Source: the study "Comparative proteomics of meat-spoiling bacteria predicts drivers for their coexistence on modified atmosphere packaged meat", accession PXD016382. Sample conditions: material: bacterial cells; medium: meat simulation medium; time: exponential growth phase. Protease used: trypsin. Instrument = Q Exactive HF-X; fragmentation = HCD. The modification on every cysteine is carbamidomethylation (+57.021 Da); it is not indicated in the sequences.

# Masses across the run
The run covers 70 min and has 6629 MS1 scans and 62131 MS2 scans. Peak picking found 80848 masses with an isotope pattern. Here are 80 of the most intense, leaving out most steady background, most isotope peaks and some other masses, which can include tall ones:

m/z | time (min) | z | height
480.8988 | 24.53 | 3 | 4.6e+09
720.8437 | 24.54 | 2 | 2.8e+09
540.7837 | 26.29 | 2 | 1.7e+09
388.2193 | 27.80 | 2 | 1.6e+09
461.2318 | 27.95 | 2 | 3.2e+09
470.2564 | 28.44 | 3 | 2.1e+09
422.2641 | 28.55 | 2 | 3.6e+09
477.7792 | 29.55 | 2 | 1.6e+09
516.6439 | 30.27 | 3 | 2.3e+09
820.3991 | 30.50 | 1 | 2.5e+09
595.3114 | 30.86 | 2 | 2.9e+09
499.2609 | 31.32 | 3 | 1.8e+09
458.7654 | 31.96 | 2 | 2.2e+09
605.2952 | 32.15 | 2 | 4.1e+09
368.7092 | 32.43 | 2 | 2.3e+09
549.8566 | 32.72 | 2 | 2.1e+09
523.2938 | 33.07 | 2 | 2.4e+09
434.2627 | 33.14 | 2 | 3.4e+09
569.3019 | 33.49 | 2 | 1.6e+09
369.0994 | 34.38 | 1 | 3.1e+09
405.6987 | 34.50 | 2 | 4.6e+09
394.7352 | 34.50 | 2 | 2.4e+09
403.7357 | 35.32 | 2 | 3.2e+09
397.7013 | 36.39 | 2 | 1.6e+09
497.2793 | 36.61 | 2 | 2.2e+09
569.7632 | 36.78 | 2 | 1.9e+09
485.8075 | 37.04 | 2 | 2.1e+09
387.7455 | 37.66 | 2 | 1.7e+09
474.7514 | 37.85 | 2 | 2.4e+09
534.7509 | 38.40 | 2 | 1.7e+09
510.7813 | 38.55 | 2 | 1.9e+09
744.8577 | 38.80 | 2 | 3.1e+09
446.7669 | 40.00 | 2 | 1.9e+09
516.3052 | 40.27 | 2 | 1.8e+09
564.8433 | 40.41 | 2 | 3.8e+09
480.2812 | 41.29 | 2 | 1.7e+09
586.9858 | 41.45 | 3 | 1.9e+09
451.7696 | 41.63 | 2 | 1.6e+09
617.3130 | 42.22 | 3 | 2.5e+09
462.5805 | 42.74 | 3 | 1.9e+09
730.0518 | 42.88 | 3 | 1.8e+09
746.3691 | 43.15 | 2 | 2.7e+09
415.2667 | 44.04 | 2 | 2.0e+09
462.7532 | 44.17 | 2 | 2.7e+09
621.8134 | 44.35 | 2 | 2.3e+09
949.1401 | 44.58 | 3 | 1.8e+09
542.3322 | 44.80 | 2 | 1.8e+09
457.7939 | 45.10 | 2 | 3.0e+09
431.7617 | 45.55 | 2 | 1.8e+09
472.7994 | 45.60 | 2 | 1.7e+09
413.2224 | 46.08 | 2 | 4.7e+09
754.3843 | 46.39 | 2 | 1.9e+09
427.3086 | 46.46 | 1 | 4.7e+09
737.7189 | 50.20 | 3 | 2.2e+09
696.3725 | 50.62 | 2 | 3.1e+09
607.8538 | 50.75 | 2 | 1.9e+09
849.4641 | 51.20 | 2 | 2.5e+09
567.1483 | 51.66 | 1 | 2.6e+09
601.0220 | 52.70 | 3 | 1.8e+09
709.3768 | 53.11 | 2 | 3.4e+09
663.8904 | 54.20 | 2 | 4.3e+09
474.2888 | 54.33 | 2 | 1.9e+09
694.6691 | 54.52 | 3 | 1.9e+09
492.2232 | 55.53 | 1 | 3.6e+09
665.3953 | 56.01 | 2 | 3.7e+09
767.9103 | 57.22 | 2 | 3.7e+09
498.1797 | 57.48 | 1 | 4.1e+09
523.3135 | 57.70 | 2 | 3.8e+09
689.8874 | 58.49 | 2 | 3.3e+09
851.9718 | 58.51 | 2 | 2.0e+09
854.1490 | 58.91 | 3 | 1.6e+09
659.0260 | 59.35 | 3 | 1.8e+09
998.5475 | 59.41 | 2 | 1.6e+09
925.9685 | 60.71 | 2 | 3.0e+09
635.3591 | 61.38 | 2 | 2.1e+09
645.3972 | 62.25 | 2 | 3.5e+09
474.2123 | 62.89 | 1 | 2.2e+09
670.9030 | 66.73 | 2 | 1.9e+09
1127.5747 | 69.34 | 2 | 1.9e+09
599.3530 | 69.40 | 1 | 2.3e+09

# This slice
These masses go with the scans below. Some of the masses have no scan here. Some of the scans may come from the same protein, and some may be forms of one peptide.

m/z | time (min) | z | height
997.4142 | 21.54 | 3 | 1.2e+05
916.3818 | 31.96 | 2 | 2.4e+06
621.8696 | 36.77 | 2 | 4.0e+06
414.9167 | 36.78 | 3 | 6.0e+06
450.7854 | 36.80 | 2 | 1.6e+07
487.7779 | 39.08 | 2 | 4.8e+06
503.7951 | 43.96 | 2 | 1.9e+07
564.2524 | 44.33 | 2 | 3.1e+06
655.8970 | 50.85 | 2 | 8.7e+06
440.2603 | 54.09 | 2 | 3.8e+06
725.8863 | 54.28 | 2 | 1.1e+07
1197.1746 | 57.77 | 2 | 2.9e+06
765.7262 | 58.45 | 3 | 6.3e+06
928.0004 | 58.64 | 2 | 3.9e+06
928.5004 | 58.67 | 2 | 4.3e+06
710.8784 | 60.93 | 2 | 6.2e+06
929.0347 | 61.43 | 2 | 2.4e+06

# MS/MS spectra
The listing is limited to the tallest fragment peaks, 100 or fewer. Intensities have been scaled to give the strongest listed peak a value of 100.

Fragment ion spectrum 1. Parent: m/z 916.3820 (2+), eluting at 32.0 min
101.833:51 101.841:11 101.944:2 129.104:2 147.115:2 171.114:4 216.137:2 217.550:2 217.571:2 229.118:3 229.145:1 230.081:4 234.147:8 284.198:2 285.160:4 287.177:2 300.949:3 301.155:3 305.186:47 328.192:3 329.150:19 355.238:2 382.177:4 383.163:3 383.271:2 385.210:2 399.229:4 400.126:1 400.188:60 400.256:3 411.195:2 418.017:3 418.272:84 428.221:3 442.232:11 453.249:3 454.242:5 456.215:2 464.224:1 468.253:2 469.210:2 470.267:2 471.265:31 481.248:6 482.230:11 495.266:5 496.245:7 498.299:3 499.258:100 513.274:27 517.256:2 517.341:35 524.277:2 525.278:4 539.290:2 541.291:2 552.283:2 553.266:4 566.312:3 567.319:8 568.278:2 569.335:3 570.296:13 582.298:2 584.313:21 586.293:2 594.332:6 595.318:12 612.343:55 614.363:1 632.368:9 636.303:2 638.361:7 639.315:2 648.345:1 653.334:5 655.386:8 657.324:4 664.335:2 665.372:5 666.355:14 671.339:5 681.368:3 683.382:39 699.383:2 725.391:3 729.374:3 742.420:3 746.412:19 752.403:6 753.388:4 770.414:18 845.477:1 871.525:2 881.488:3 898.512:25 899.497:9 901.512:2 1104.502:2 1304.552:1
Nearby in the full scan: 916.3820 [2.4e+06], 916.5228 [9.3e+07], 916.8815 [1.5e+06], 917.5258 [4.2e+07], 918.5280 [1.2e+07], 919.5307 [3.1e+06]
Shortlist: no confident match

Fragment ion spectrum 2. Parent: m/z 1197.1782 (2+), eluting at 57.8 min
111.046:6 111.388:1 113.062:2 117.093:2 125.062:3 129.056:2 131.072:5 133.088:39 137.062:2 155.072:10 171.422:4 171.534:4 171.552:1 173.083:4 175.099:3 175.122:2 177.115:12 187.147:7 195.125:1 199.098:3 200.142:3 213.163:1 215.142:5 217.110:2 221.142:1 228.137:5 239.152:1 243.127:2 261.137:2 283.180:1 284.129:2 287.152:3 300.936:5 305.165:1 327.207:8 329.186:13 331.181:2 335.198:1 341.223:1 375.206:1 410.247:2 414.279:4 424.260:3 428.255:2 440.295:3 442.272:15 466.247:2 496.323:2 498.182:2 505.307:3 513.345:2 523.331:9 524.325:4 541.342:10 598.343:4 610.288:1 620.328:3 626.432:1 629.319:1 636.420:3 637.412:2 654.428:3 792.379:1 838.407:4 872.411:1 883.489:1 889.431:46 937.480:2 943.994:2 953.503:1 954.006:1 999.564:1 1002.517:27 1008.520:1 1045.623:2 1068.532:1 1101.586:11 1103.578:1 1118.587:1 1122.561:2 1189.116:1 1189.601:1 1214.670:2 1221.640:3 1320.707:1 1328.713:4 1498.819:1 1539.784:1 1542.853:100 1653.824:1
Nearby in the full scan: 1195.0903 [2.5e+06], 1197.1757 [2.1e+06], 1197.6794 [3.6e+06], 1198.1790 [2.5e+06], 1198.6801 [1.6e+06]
Shortlist: no reliable match

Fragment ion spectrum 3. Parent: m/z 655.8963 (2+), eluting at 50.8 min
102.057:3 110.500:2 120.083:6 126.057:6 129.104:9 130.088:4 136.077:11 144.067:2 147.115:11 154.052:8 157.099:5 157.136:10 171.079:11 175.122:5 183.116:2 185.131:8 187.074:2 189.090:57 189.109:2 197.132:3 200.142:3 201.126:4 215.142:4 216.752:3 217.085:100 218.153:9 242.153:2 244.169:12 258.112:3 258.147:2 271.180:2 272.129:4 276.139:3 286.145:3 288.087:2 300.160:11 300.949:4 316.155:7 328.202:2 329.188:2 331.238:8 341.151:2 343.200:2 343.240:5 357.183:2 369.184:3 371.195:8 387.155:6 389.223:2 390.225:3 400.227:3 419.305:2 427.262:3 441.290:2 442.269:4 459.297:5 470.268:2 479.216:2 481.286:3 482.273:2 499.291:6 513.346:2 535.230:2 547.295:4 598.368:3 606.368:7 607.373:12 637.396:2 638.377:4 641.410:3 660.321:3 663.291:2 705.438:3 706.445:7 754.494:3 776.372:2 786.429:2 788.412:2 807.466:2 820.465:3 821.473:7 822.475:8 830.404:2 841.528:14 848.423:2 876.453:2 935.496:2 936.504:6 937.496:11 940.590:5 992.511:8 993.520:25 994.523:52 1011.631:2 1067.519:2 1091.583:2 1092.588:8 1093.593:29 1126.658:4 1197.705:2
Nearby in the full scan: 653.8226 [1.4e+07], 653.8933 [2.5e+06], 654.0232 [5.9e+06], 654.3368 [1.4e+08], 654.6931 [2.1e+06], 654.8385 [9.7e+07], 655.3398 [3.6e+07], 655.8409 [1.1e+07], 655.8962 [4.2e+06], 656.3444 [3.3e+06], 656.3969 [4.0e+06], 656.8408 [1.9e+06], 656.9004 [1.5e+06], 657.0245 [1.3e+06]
Shortlist:
- LADAVSIQAVVPK: high
Protein: Alpha/beta hydrolase (RAK27_03890, A0AAW9JMZ8)
Labelled peaks: y1-H2O 129.10, y1-NH3 130.09, y1 147.12, a2 157.14, b2 185.13, y2 244.17, b3 300.16, a4 343.20, y3 343.24, b4 371.20, a5 442.27, b5 470.27, y5 513.35, y6 641.41, y7 754.49, y8 841.53, y9 940.59, y10 1011.63, y11 1126.66, y12 1197.71
Probable co-eluting peptide: SEVGDDVFQLAK (2+), giving b2 217.09, y2 218.15, b3 316.16, y3 331.24, y4 459.30, y5 606.37, y6 705.44, y7 820.47, y8 935.50, y10 1091.58

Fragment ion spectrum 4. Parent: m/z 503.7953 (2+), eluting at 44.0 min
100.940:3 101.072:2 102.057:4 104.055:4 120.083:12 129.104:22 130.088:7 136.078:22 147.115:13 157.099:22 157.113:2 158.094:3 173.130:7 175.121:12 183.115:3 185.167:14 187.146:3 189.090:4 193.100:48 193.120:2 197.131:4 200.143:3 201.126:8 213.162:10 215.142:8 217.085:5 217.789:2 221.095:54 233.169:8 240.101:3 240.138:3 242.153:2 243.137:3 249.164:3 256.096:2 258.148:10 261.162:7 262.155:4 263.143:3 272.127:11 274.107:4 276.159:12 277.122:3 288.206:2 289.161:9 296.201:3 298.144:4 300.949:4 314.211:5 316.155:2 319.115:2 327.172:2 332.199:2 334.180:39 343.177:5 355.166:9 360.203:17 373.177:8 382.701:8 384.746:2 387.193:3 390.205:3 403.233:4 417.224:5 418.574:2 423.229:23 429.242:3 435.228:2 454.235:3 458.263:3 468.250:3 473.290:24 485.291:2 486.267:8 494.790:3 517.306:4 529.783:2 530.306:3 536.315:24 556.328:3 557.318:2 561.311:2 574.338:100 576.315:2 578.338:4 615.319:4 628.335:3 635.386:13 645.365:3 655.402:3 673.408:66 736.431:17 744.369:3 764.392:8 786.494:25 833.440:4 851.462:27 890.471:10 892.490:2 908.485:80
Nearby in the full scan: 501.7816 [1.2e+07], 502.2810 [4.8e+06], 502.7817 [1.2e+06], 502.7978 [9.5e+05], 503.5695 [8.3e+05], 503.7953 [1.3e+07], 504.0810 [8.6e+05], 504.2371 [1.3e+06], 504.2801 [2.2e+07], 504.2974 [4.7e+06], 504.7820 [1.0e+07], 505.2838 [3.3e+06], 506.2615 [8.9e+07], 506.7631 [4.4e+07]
Shortlist:
- GYLVTIANR: high
Protein: UDP-glucose 4-epimerase (RAK27_15495, A0AAW9JZH4)
Labelled peaks: imm(Y) 136.08, y1-NH3 158.09, internal VT-CO 173.13, y1 175.12, internal VT-H2O 183.12, internal LV-CO 185.17, internal TI-CO 187.15, a2 193.10, internal TI-H2O 197.13, internal VT 201.13, internal LV 213.16, internal TI 215.14, b2 221.10, internal LVT-H2O 296.20, internal LVT 314.21, b3 334.18, y3-NH3 343.18, y3 360.20, y7-H2O^2 384.75, y4 473.29, precursor-H2O^2 494.79, y5-H2O 556.33, y5 574.34, y6-H2O 655.40, y6 673.41, y7 786.49
Probable co-eluting peptide: VGDTVLFEK (2+), giving y1 147.12, b2 157.10, b3 272.13, y2 276.16, b4 373.18, y3 423.23, y4 536.32, y5 635.39, y6 736.43, y7 851.46, y8 908.49

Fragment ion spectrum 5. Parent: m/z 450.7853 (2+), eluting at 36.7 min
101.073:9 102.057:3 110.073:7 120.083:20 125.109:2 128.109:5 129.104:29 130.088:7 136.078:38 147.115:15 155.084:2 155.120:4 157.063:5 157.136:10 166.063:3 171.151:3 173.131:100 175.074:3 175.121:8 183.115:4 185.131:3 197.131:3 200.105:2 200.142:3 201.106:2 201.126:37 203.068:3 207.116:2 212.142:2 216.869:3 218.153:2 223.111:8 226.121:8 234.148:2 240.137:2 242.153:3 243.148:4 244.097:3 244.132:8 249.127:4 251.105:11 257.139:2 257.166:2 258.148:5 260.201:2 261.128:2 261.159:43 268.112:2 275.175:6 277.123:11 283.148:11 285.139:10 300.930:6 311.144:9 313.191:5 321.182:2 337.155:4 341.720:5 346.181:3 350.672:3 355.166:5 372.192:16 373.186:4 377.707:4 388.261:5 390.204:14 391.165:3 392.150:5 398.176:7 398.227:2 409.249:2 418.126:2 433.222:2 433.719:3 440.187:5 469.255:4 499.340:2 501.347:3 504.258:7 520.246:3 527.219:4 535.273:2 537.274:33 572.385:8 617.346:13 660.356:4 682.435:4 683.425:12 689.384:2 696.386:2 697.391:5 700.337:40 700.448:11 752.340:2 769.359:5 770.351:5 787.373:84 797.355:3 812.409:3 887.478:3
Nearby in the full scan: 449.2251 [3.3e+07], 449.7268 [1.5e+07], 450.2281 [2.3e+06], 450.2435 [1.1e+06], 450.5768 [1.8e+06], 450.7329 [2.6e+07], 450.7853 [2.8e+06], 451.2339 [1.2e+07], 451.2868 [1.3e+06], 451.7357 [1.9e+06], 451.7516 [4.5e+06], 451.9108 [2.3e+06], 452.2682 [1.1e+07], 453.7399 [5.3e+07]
Shortlist:
- TVQALIQK: high
Protein: UDP-glucose 4-epimerase (RAK27_15495, A0AAW9JZH4)
Labelled peaks: imm(Q) 101.07, y1-H2O 129.10, y1-NH3 130.09, y1 147.12, a2 173.13, b2-H2O 183.12, b2 201.13, y2-H2O 257.17, y2-NH3 258.15, y2 275.18, internal QAL 313.19, y3 388.26, y4 501.35, y5 572.39, y6-NH3 683.43, y6 700.45

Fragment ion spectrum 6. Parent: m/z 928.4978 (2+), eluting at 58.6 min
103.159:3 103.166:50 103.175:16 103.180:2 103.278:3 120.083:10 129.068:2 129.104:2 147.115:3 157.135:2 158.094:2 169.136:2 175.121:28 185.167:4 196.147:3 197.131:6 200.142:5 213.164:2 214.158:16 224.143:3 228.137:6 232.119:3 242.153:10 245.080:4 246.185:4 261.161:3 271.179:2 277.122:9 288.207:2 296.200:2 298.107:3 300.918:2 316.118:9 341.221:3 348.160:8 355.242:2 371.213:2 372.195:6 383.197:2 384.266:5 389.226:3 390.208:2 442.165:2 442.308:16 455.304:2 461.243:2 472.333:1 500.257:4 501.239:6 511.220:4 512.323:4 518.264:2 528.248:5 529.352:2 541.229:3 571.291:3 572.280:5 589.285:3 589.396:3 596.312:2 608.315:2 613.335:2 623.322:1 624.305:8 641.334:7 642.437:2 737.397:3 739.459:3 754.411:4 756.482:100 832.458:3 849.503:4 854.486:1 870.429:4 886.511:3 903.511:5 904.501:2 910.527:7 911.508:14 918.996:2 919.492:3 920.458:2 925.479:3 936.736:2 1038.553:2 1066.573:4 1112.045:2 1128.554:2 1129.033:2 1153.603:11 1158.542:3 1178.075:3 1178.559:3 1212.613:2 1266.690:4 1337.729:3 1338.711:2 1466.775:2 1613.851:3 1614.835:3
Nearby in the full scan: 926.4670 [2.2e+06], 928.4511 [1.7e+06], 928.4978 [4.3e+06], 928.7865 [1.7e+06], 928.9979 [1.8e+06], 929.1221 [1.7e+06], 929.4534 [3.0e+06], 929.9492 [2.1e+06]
Shortlist:
- QIFEAISYANEFPVVK selected as M+1: high
Protein: PIL3_5 (BN424_pb0005, A0A1Z5AZ60)
Labelled peaks: imm(F) 120.08, y1-H2O 129.10, y1 147.12, a2 214.16, b2-H2O 224.14, b2 242.15, y2 246.19, internal PVV 296.20, internal FEA 348.16, b3-H2O 371.21, b3-NH3 372.20, b3 389.23, internal IFE 390.21, y4 442.31, internal IFEA 461.24, b4-H2O 500.26, b4-NH3 501.24, b4 518.26, b5-H2O 571.29, b5-NH3 572.28, y8 903.51, precursor-H2O^2 919.00, precursor-NH3^2 919.49, y9 1066.57, y10 1153.60, y11 1266.69, y12 1337.73, y13 1466.78, y14 1613.85

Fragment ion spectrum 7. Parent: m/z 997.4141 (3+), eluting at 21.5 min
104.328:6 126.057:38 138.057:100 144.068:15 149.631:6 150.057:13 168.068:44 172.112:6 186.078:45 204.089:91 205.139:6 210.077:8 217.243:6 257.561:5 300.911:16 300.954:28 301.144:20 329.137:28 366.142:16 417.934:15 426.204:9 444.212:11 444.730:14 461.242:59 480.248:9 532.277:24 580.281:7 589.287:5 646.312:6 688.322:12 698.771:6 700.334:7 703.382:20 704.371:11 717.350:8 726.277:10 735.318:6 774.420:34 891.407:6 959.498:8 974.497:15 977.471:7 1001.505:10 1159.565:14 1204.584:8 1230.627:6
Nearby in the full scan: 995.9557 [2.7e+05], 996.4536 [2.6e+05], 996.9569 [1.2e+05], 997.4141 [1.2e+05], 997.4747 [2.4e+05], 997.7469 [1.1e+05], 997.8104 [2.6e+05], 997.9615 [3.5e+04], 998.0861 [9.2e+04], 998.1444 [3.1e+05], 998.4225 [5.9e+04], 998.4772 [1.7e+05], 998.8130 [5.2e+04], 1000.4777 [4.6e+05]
Shortlist: not identified

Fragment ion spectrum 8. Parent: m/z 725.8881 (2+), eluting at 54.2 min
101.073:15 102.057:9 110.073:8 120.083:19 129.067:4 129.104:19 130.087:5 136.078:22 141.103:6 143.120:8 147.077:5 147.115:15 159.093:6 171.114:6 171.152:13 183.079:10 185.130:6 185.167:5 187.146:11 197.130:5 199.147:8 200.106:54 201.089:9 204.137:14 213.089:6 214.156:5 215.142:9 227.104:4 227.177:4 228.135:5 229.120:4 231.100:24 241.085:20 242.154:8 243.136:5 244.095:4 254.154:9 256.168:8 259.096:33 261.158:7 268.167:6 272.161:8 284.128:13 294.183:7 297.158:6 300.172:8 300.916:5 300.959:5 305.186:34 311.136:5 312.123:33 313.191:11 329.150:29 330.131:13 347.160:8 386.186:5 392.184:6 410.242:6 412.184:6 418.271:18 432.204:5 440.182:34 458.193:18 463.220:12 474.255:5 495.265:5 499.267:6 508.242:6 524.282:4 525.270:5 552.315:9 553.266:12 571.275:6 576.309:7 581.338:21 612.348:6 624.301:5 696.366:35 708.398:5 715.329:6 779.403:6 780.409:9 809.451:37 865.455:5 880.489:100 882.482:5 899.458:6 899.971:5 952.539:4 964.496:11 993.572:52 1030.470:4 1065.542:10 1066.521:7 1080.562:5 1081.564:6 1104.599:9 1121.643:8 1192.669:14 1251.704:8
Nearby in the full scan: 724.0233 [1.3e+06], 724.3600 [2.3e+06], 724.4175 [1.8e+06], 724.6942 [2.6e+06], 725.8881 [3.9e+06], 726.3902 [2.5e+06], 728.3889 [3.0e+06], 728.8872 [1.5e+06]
Shortlist:
- EEAQIAIDYLTGK: high
Protein: UDP-glucose 4-epimerase (RAK27_15495, A0AAW9JZH4)
Labelled peaks: imm(Q) 101.07, a1 102.06, y1-H2O 129.10, y1-NH3 130.09, imm(Y) 136.08, y1 147.12, internal EA-H2O 183.08, internal IA 185.13, internal LT-CO 187.15, internal LT-H2O 197.13, internal AQ 200.11, internal EA 201.09, y2 204.14, internal QI-CO 214.16, internal LT 215.14, internal ID 229.12, a2 231.10, b2-H2O 241.09, internal QI 242.15, b2 259.10, y3 305.19, internal EAQ-H2O 311.14, b3-H2O 312.12, internal AQI 313.19, internal EAQ 329.15, b3 330.13, internal IDY 392.18, y4 418.27, b4-H2O 440.18, b4 458.19, y10-H2O^2 552.32, b5-H2O 553.27, b5 571.28, y5 581.34, b6-H2O 624.30, y6 696.37, y7 809.45, y8 880.49, y9 993.57, y10-NH3 1104.60, y10 1121.64, y11 1192.67

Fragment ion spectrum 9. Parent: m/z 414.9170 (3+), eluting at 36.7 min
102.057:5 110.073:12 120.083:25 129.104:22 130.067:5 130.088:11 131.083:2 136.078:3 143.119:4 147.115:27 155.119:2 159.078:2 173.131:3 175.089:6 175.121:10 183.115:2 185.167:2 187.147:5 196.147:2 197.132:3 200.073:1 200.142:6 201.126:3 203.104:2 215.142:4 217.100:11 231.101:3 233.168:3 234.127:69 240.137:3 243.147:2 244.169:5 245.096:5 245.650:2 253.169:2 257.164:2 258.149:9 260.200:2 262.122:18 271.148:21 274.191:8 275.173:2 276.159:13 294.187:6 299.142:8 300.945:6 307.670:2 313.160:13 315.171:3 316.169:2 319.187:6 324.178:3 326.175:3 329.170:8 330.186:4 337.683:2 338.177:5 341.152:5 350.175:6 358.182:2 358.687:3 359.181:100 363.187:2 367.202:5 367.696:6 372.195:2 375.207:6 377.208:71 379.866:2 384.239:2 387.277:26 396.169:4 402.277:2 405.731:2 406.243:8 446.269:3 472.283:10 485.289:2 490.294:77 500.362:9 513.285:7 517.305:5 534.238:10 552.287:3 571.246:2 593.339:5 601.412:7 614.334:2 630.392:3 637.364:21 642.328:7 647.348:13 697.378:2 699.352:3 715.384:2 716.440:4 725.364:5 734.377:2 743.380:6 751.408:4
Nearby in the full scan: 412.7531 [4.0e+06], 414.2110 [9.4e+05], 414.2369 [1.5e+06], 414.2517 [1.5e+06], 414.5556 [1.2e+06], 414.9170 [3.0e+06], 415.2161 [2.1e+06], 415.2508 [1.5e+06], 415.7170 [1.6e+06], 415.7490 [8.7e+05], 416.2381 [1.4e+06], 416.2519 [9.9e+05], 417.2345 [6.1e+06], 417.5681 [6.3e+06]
Shortlist:
- IRNEETILVR: fairly high
Protein: UDP-glucose 4-epimerase (RAK27_15495, A0AAW9JZH4)
Labelled peaks: imm(E) 102.06, y1 175.12, b2-NH3 253.17, y2-NH3 257.16, y2 274.19, b6-H2O^2 363.19, b6^2 372.20, b3 384.24, y3 387.28, a4 485.29, y4 500.36, b4 513.29, y5 601.41, a5 614.33, b5 642.33, a6 715.38, b6-H2O 725.36, b6 743.38

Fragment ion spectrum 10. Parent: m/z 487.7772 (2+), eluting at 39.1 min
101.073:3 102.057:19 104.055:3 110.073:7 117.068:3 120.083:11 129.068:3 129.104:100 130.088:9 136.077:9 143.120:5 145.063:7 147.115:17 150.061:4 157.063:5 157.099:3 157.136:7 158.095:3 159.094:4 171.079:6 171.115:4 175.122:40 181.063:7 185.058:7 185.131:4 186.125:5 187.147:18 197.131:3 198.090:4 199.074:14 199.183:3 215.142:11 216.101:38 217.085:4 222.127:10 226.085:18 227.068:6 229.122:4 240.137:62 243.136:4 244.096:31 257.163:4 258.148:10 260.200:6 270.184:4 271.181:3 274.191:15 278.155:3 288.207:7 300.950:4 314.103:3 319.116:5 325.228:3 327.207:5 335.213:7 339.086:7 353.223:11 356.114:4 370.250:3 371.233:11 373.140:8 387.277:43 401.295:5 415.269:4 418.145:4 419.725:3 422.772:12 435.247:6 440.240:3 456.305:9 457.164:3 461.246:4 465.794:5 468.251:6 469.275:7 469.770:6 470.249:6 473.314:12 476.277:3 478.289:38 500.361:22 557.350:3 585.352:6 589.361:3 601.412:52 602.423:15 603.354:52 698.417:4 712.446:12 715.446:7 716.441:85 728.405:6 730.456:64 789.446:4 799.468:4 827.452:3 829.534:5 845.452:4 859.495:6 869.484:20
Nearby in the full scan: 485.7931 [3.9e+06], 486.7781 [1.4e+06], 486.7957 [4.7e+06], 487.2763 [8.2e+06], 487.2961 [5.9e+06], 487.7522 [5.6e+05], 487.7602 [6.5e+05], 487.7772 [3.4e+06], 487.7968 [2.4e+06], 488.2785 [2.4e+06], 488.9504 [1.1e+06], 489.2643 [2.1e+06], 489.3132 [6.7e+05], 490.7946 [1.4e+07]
Shortlist:
- NEETILVR selected as M+1: high
Protein: UDP-glucose 4-epimerase (RAK27_15495, A0AAW9JZH4)
Labelled peaks: imm(E) 102.06, y1-NH3 158.10, y1 175.12, a2 216.10, b2-H2O 226.09, b2-NH3 227.07, b2 244.10, y2-NH3 257.16, y2 274.19, b3-NH3 356.11, y3-NH3 370.25, b3 373.14, y3 387.28, b4-NH3 457.16, y4 500.36, y5 601.41, y6-H2O 712.45, y6 730.46, y7 859.50

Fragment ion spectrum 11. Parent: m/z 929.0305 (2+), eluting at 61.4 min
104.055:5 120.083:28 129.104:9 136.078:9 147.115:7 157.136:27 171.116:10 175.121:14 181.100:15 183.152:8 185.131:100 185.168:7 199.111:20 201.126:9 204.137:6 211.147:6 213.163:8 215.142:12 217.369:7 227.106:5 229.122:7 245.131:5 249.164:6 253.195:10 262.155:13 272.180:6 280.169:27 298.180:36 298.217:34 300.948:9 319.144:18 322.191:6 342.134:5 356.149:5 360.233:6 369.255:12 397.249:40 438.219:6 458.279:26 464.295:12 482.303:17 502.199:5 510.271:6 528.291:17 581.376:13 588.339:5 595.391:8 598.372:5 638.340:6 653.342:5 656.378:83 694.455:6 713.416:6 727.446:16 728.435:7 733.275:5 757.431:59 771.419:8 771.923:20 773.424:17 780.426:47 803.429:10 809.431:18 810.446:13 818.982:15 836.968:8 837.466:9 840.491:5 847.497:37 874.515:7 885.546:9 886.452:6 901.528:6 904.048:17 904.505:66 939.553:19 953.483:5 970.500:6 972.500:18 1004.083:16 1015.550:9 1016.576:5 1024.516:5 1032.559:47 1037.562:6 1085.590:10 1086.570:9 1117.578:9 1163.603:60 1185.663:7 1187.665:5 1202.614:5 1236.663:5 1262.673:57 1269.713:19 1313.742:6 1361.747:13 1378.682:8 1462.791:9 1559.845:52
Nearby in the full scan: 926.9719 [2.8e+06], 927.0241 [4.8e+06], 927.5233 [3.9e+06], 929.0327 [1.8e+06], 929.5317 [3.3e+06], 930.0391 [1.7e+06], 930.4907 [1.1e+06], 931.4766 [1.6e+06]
Shortlist:
- IAIPTVVMQFTPTPVSR: high
Protein: Alpha/beta hydrolase (RAK27_03890, A0AAW9JMZ8)
Labelled peaks: imm(M) 104.06, imm(F) 120.08, a2 157.14, internal PT-CO 171.12, y1 175.12, internal PT-H2O 181.10, internal IP-CO 183.15, b2 185.13, internal PT 199.11, internal TV 201.13, internal IP 211.15, y2 262.16, internal PTV-H2O 280.17, internal PTV 298.18, b3 298.22, internal PTVV 397.25, y4 458.28, internal PTVVM 528.29, b6 595.39, y6 656.38, b7 694.46, y7 757.43, y14-H2O^2 771.42, y14^2 780.43, y15^2 836.97, y15^2 13C 837.47, y8 904.51, y9 1032.56, y10 1163.60, y11 1262.67, y12 1361.75, y13 1462.79, y14 1559.85

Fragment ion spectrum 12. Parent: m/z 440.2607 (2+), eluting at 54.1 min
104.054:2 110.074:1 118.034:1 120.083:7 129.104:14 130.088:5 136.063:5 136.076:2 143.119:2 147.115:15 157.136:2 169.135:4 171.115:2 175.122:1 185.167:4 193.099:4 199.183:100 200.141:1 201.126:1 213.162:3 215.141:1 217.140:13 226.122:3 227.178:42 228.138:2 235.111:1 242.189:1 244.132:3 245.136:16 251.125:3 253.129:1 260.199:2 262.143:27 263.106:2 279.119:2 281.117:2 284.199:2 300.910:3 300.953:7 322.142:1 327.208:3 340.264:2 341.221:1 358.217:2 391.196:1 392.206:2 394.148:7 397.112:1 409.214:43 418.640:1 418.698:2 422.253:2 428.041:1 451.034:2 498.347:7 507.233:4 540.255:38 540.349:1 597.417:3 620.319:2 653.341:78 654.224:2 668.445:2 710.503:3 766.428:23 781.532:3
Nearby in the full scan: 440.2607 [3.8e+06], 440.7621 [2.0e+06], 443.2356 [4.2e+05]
Shortlist:
- LLIMFDK: high
Protein: PIL3_5 (BN424_pb0005, A0A1Z5AZ60)
Labelled peaks: imm(M) 104.05, imm(F) 120.08, y1-H2O 129.10, y1-NH3 130.09, y1 147.12, a2 199.18, internal IM-CO 217.14, b2 227.18, internal FD-CO 235.11, y2-H2O 244.13, internal IM 245.14, internal MF-CO 251.13, y2 262.14, internal FD 263.11, internal MF 279.12, b3 340.26, internal IMF 392.21, internal MFD 394.15, y3 409.21, internal IMFD 507.23, y4 540.26, y5 653.34, y6 766.43

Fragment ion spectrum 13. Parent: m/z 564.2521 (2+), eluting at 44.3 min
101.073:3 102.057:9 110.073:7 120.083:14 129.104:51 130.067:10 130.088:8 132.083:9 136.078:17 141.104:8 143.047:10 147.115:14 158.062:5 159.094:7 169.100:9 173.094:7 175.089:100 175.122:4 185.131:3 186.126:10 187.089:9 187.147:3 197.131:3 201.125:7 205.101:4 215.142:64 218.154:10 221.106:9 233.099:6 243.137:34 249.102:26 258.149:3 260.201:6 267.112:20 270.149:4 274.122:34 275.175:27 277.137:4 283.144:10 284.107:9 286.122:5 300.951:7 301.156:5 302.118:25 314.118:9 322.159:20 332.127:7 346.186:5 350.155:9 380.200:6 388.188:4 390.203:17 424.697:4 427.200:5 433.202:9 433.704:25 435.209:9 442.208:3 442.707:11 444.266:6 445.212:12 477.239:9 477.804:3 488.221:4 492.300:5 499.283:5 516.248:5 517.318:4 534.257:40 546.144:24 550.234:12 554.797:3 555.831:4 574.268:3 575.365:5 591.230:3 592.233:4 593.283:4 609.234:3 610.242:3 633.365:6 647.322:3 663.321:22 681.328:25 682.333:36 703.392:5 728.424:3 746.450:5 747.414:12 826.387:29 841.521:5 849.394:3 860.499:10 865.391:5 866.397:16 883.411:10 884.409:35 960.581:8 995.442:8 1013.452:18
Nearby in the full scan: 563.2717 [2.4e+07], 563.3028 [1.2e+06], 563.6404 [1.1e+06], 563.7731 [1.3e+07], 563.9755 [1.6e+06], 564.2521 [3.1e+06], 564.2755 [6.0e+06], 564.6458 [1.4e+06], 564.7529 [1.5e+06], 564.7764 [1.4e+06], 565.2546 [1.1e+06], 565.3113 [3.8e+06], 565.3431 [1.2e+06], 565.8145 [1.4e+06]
Shortlist:
- DWYLDCQK: high
Protein: UDP-glucose 4-epimerase (RAK27_15495, A0AAW9JZH4)
Labelled peaks: imm(Q) 101.07, y1-H2O 129.10, y1-NH3 130.09, imm(Y) 136.08, y1 147.12, imm(W) 159.09, y2-NH3 258.15, y4-NH3^2 267.11, a2 274.12, y2 275.18, b2-H2O 284.11, b2 302.12, y3 435.21, y4 550.23, y5 663.32, y6 826.39, y7-NH3 995.44

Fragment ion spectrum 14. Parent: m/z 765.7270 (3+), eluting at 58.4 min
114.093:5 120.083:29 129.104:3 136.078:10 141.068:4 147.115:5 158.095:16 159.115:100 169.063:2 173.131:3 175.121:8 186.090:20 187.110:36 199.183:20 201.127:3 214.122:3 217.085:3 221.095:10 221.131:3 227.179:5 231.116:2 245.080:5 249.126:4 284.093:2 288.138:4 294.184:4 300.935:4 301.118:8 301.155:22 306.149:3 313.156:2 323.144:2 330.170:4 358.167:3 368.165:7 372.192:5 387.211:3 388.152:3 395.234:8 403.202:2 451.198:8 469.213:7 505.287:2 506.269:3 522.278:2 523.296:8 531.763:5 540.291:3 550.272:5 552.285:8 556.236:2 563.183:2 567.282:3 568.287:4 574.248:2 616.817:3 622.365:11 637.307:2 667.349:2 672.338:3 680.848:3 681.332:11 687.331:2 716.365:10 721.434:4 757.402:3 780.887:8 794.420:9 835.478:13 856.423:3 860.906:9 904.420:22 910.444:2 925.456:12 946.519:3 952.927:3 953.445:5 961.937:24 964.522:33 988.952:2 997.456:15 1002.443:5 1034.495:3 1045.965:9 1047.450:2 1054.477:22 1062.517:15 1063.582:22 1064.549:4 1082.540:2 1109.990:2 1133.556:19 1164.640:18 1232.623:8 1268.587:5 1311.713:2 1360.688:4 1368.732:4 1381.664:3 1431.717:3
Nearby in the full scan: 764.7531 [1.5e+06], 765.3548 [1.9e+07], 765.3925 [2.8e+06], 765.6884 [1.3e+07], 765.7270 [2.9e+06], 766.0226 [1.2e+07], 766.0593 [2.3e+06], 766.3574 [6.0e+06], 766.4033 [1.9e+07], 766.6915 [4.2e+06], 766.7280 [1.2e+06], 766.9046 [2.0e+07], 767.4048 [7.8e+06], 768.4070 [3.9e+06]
Shortlist:
- LIDELSELIDEDELNDYKK selected as M+1: low
Protein: PIL3_5 (BN424_pb0005, A0A1Z5AZ60), if the peptide is right
Labelled peaks: y1-H2O 129.10, imm(Y) 136.08, y1 147.12, a2 199.18, b2 227.18, y5 667.35, y17^2 1034.50, y10 1268.59, y11 1381.66

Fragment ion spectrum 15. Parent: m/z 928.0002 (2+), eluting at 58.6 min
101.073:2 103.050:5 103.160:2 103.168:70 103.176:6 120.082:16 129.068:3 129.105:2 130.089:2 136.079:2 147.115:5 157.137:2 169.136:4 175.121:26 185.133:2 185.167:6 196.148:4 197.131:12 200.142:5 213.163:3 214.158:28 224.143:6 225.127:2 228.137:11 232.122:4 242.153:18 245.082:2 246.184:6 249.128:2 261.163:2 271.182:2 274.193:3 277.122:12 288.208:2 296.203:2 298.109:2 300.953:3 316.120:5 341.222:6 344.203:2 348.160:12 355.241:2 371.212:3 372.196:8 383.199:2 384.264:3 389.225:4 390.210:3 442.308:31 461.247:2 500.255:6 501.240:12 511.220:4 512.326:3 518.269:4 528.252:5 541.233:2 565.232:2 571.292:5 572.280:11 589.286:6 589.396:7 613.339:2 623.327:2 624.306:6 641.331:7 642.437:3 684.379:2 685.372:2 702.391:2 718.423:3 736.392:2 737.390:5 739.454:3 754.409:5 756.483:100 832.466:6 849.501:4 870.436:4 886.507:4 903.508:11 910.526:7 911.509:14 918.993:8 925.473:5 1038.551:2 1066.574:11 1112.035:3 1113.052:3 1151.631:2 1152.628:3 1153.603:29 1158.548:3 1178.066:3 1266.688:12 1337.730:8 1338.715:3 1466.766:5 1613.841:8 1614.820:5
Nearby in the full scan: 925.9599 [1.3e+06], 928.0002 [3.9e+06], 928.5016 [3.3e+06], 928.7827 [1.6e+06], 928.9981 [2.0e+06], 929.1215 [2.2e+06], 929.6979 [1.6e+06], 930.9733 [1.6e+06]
Shortlist:
- QIFEAISYANEFPVVK: high
Protein: PIL3_5 (BN424_pb0005, A0A1Z5AZ60)
Labelled peaks: a1 101.07, imm(F) 120.08, y1-H2O 129.11, y1-NH3 130.09, imm(Y) 136.08, y1 147.12, a2 214.16, b2-H2O 224.14, b2-NH3 225.13, b2 242.15, y2 246.18, internal PVV 296.20, internal FPV 344.20, internal FEA 348.16, b3-H2O 371.21, b3-NH3 372.20, b3 389.23, internal IFE 390.21, y4 442.31, internal IFEA 461.25, b4-H2O 500.26, b4-NH3 501.24, b4 518.27, b5-H2O 571.29, b5-NH3 572.28, b6-H2O 684.38, b6 702.39, y6 718.42, y7 832.47, y8 903.51, precursor-H2O^2 918.99, y9 1066.57, y10 1153.60, y11 1266.69, y12 1337.73, y13 1466.77, y14 1613.84

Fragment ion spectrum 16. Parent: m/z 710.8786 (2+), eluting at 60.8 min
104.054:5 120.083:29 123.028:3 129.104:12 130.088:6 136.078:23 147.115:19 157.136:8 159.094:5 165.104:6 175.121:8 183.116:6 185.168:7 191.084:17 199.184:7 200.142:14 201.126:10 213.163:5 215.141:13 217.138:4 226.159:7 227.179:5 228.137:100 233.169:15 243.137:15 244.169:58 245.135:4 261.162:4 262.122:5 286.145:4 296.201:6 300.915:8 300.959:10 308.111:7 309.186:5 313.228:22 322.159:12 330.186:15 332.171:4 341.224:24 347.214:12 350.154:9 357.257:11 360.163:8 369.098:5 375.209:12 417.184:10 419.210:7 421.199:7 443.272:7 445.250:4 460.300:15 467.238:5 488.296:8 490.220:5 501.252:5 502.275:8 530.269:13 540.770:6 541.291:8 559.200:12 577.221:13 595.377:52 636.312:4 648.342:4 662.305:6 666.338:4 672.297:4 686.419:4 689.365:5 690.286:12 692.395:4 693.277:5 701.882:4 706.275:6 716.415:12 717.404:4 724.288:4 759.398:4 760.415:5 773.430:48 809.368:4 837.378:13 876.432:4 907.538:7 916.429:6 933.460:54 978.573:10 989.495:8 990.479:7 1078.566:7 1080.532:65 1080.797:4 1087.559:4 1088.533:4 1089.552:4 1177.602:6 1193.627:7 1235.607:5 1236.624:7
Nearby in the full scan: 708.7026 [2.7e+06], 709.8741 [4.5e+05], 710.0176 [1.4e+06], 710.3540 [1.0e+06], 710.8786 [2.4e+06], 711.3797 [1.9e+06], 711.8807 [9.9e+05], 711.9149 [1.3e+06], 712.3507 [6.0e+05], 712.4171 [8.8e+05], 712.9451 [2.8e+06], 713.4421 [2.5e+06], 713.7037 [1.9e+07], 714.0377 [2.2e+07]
Shortlist:
- GGLLFCGPFDIPK: high
Protein: Alpha/beta hydrolase (RAK27_03890, A0AAW9JMZ8)
Labelled peaks: imm(F) 120.08, y1-H2O 129.10, y1-NH3 130.09, y1 147.12, a3 200.14, y2-H2O 226.16, b3 228.14, y2 244.17, a4 313.23, b4 341.22, y3 357.26, internal PFD 360.16, internal GPFD 417.18, internal LFC 421.20, a5 460.30, y8^2 467.24, b5 488.30, y9^2 540.77, y6 716.42, y7 773.43, y8-NH3 916.43, y8 933.46, y9 1080.53, y10 1193.63

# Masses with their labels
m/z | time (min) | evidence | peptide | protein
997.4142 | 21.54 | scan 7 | unknown | -
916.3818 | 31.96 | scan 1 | unknown | -
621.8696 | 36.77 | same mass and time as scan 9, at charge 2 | IRNEETILVR | UDP-glucose 4-epimerase (A0AAW9JZH4)
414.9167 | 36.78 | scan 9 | IRNEETILVR | UDP-glucose 4-epimerase (A0AAW9JZH4)
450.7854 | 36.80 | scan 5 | TVQALIQK | UDP-glucose 4-epimerase (A0AAW9JZH4)
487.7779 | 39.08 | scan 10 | NEETILVR selected as M+1 | UDP-glucose 4-epimerase (A0AAW9JZH4)
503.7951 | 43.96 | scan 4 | GYLVTIANR | UDP-glucose 4-epimerase (A0AAW9JZH4)
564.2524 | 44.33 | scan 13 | DWYLDCQK | UDP-glucose 4-epimerase (A0AAW9JZH4)
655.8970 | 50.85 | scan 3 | LADAVSIQAVVPK | Alpha/beta hydrolase (A0AAW9JMZ8)
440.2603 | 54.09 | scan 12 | LLIMFDK | PIL3_5 (A0A1Z5AZ60)
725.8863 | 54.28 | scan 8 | EEAQIAIDYLTGK | UDP-glucose 4-epimerase (A0AAW9JZH4)
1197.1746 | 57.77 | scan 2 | unknown | -
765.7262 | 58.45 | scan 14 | LIDELSELIDEDELNDYKK selected as M+1 (uncertain) | PIL3_5 (A0A1Z5AZ60), if the peptide is right
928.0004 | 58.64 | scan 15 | QIFEAISYANEFPVVK | PIL3_5 (A0A1Z5AZ60)
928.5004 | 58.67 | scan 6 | QIFEAISYANEFPVVK selected as M+1 | PIL3_5 (A0A1Z5AZ60)
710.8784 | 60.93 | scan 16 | GGLLFCGPFDIPK | Alpha/beta hydrolase (A0AAW9JMZ8)
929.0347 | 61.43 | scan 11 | IAIPTVVMQFTPTPVSR | Alpha/beta hydrolase (A0AAW9JMZ8)

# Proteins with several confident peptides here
- Scans 3, 11 and 16: 3 peptides of Alpha/beta hydrolase (RAK27_03890, A0AAW9JMZ8). These scans cover residues 23-39, 191-203 and 208-220 of its 341 residues.
- Scans 4, 5, 8, 9, 10 and 13: 6 peptides of UDP-glucose 4-epimerase (RAK27_15495, A0AAW9JZH4). These scans cover residues 17-33, 79-91, 175-184 and 258-265 of its 295 residues.
- Scans 6, 12 and 15: 2 peptides of PIL3_5 (BN424_pb0005, A0A1Z5AZ60). These scans cover residues 16-31 and 34-40 of its 93 residues. Scan 14 may belong here too.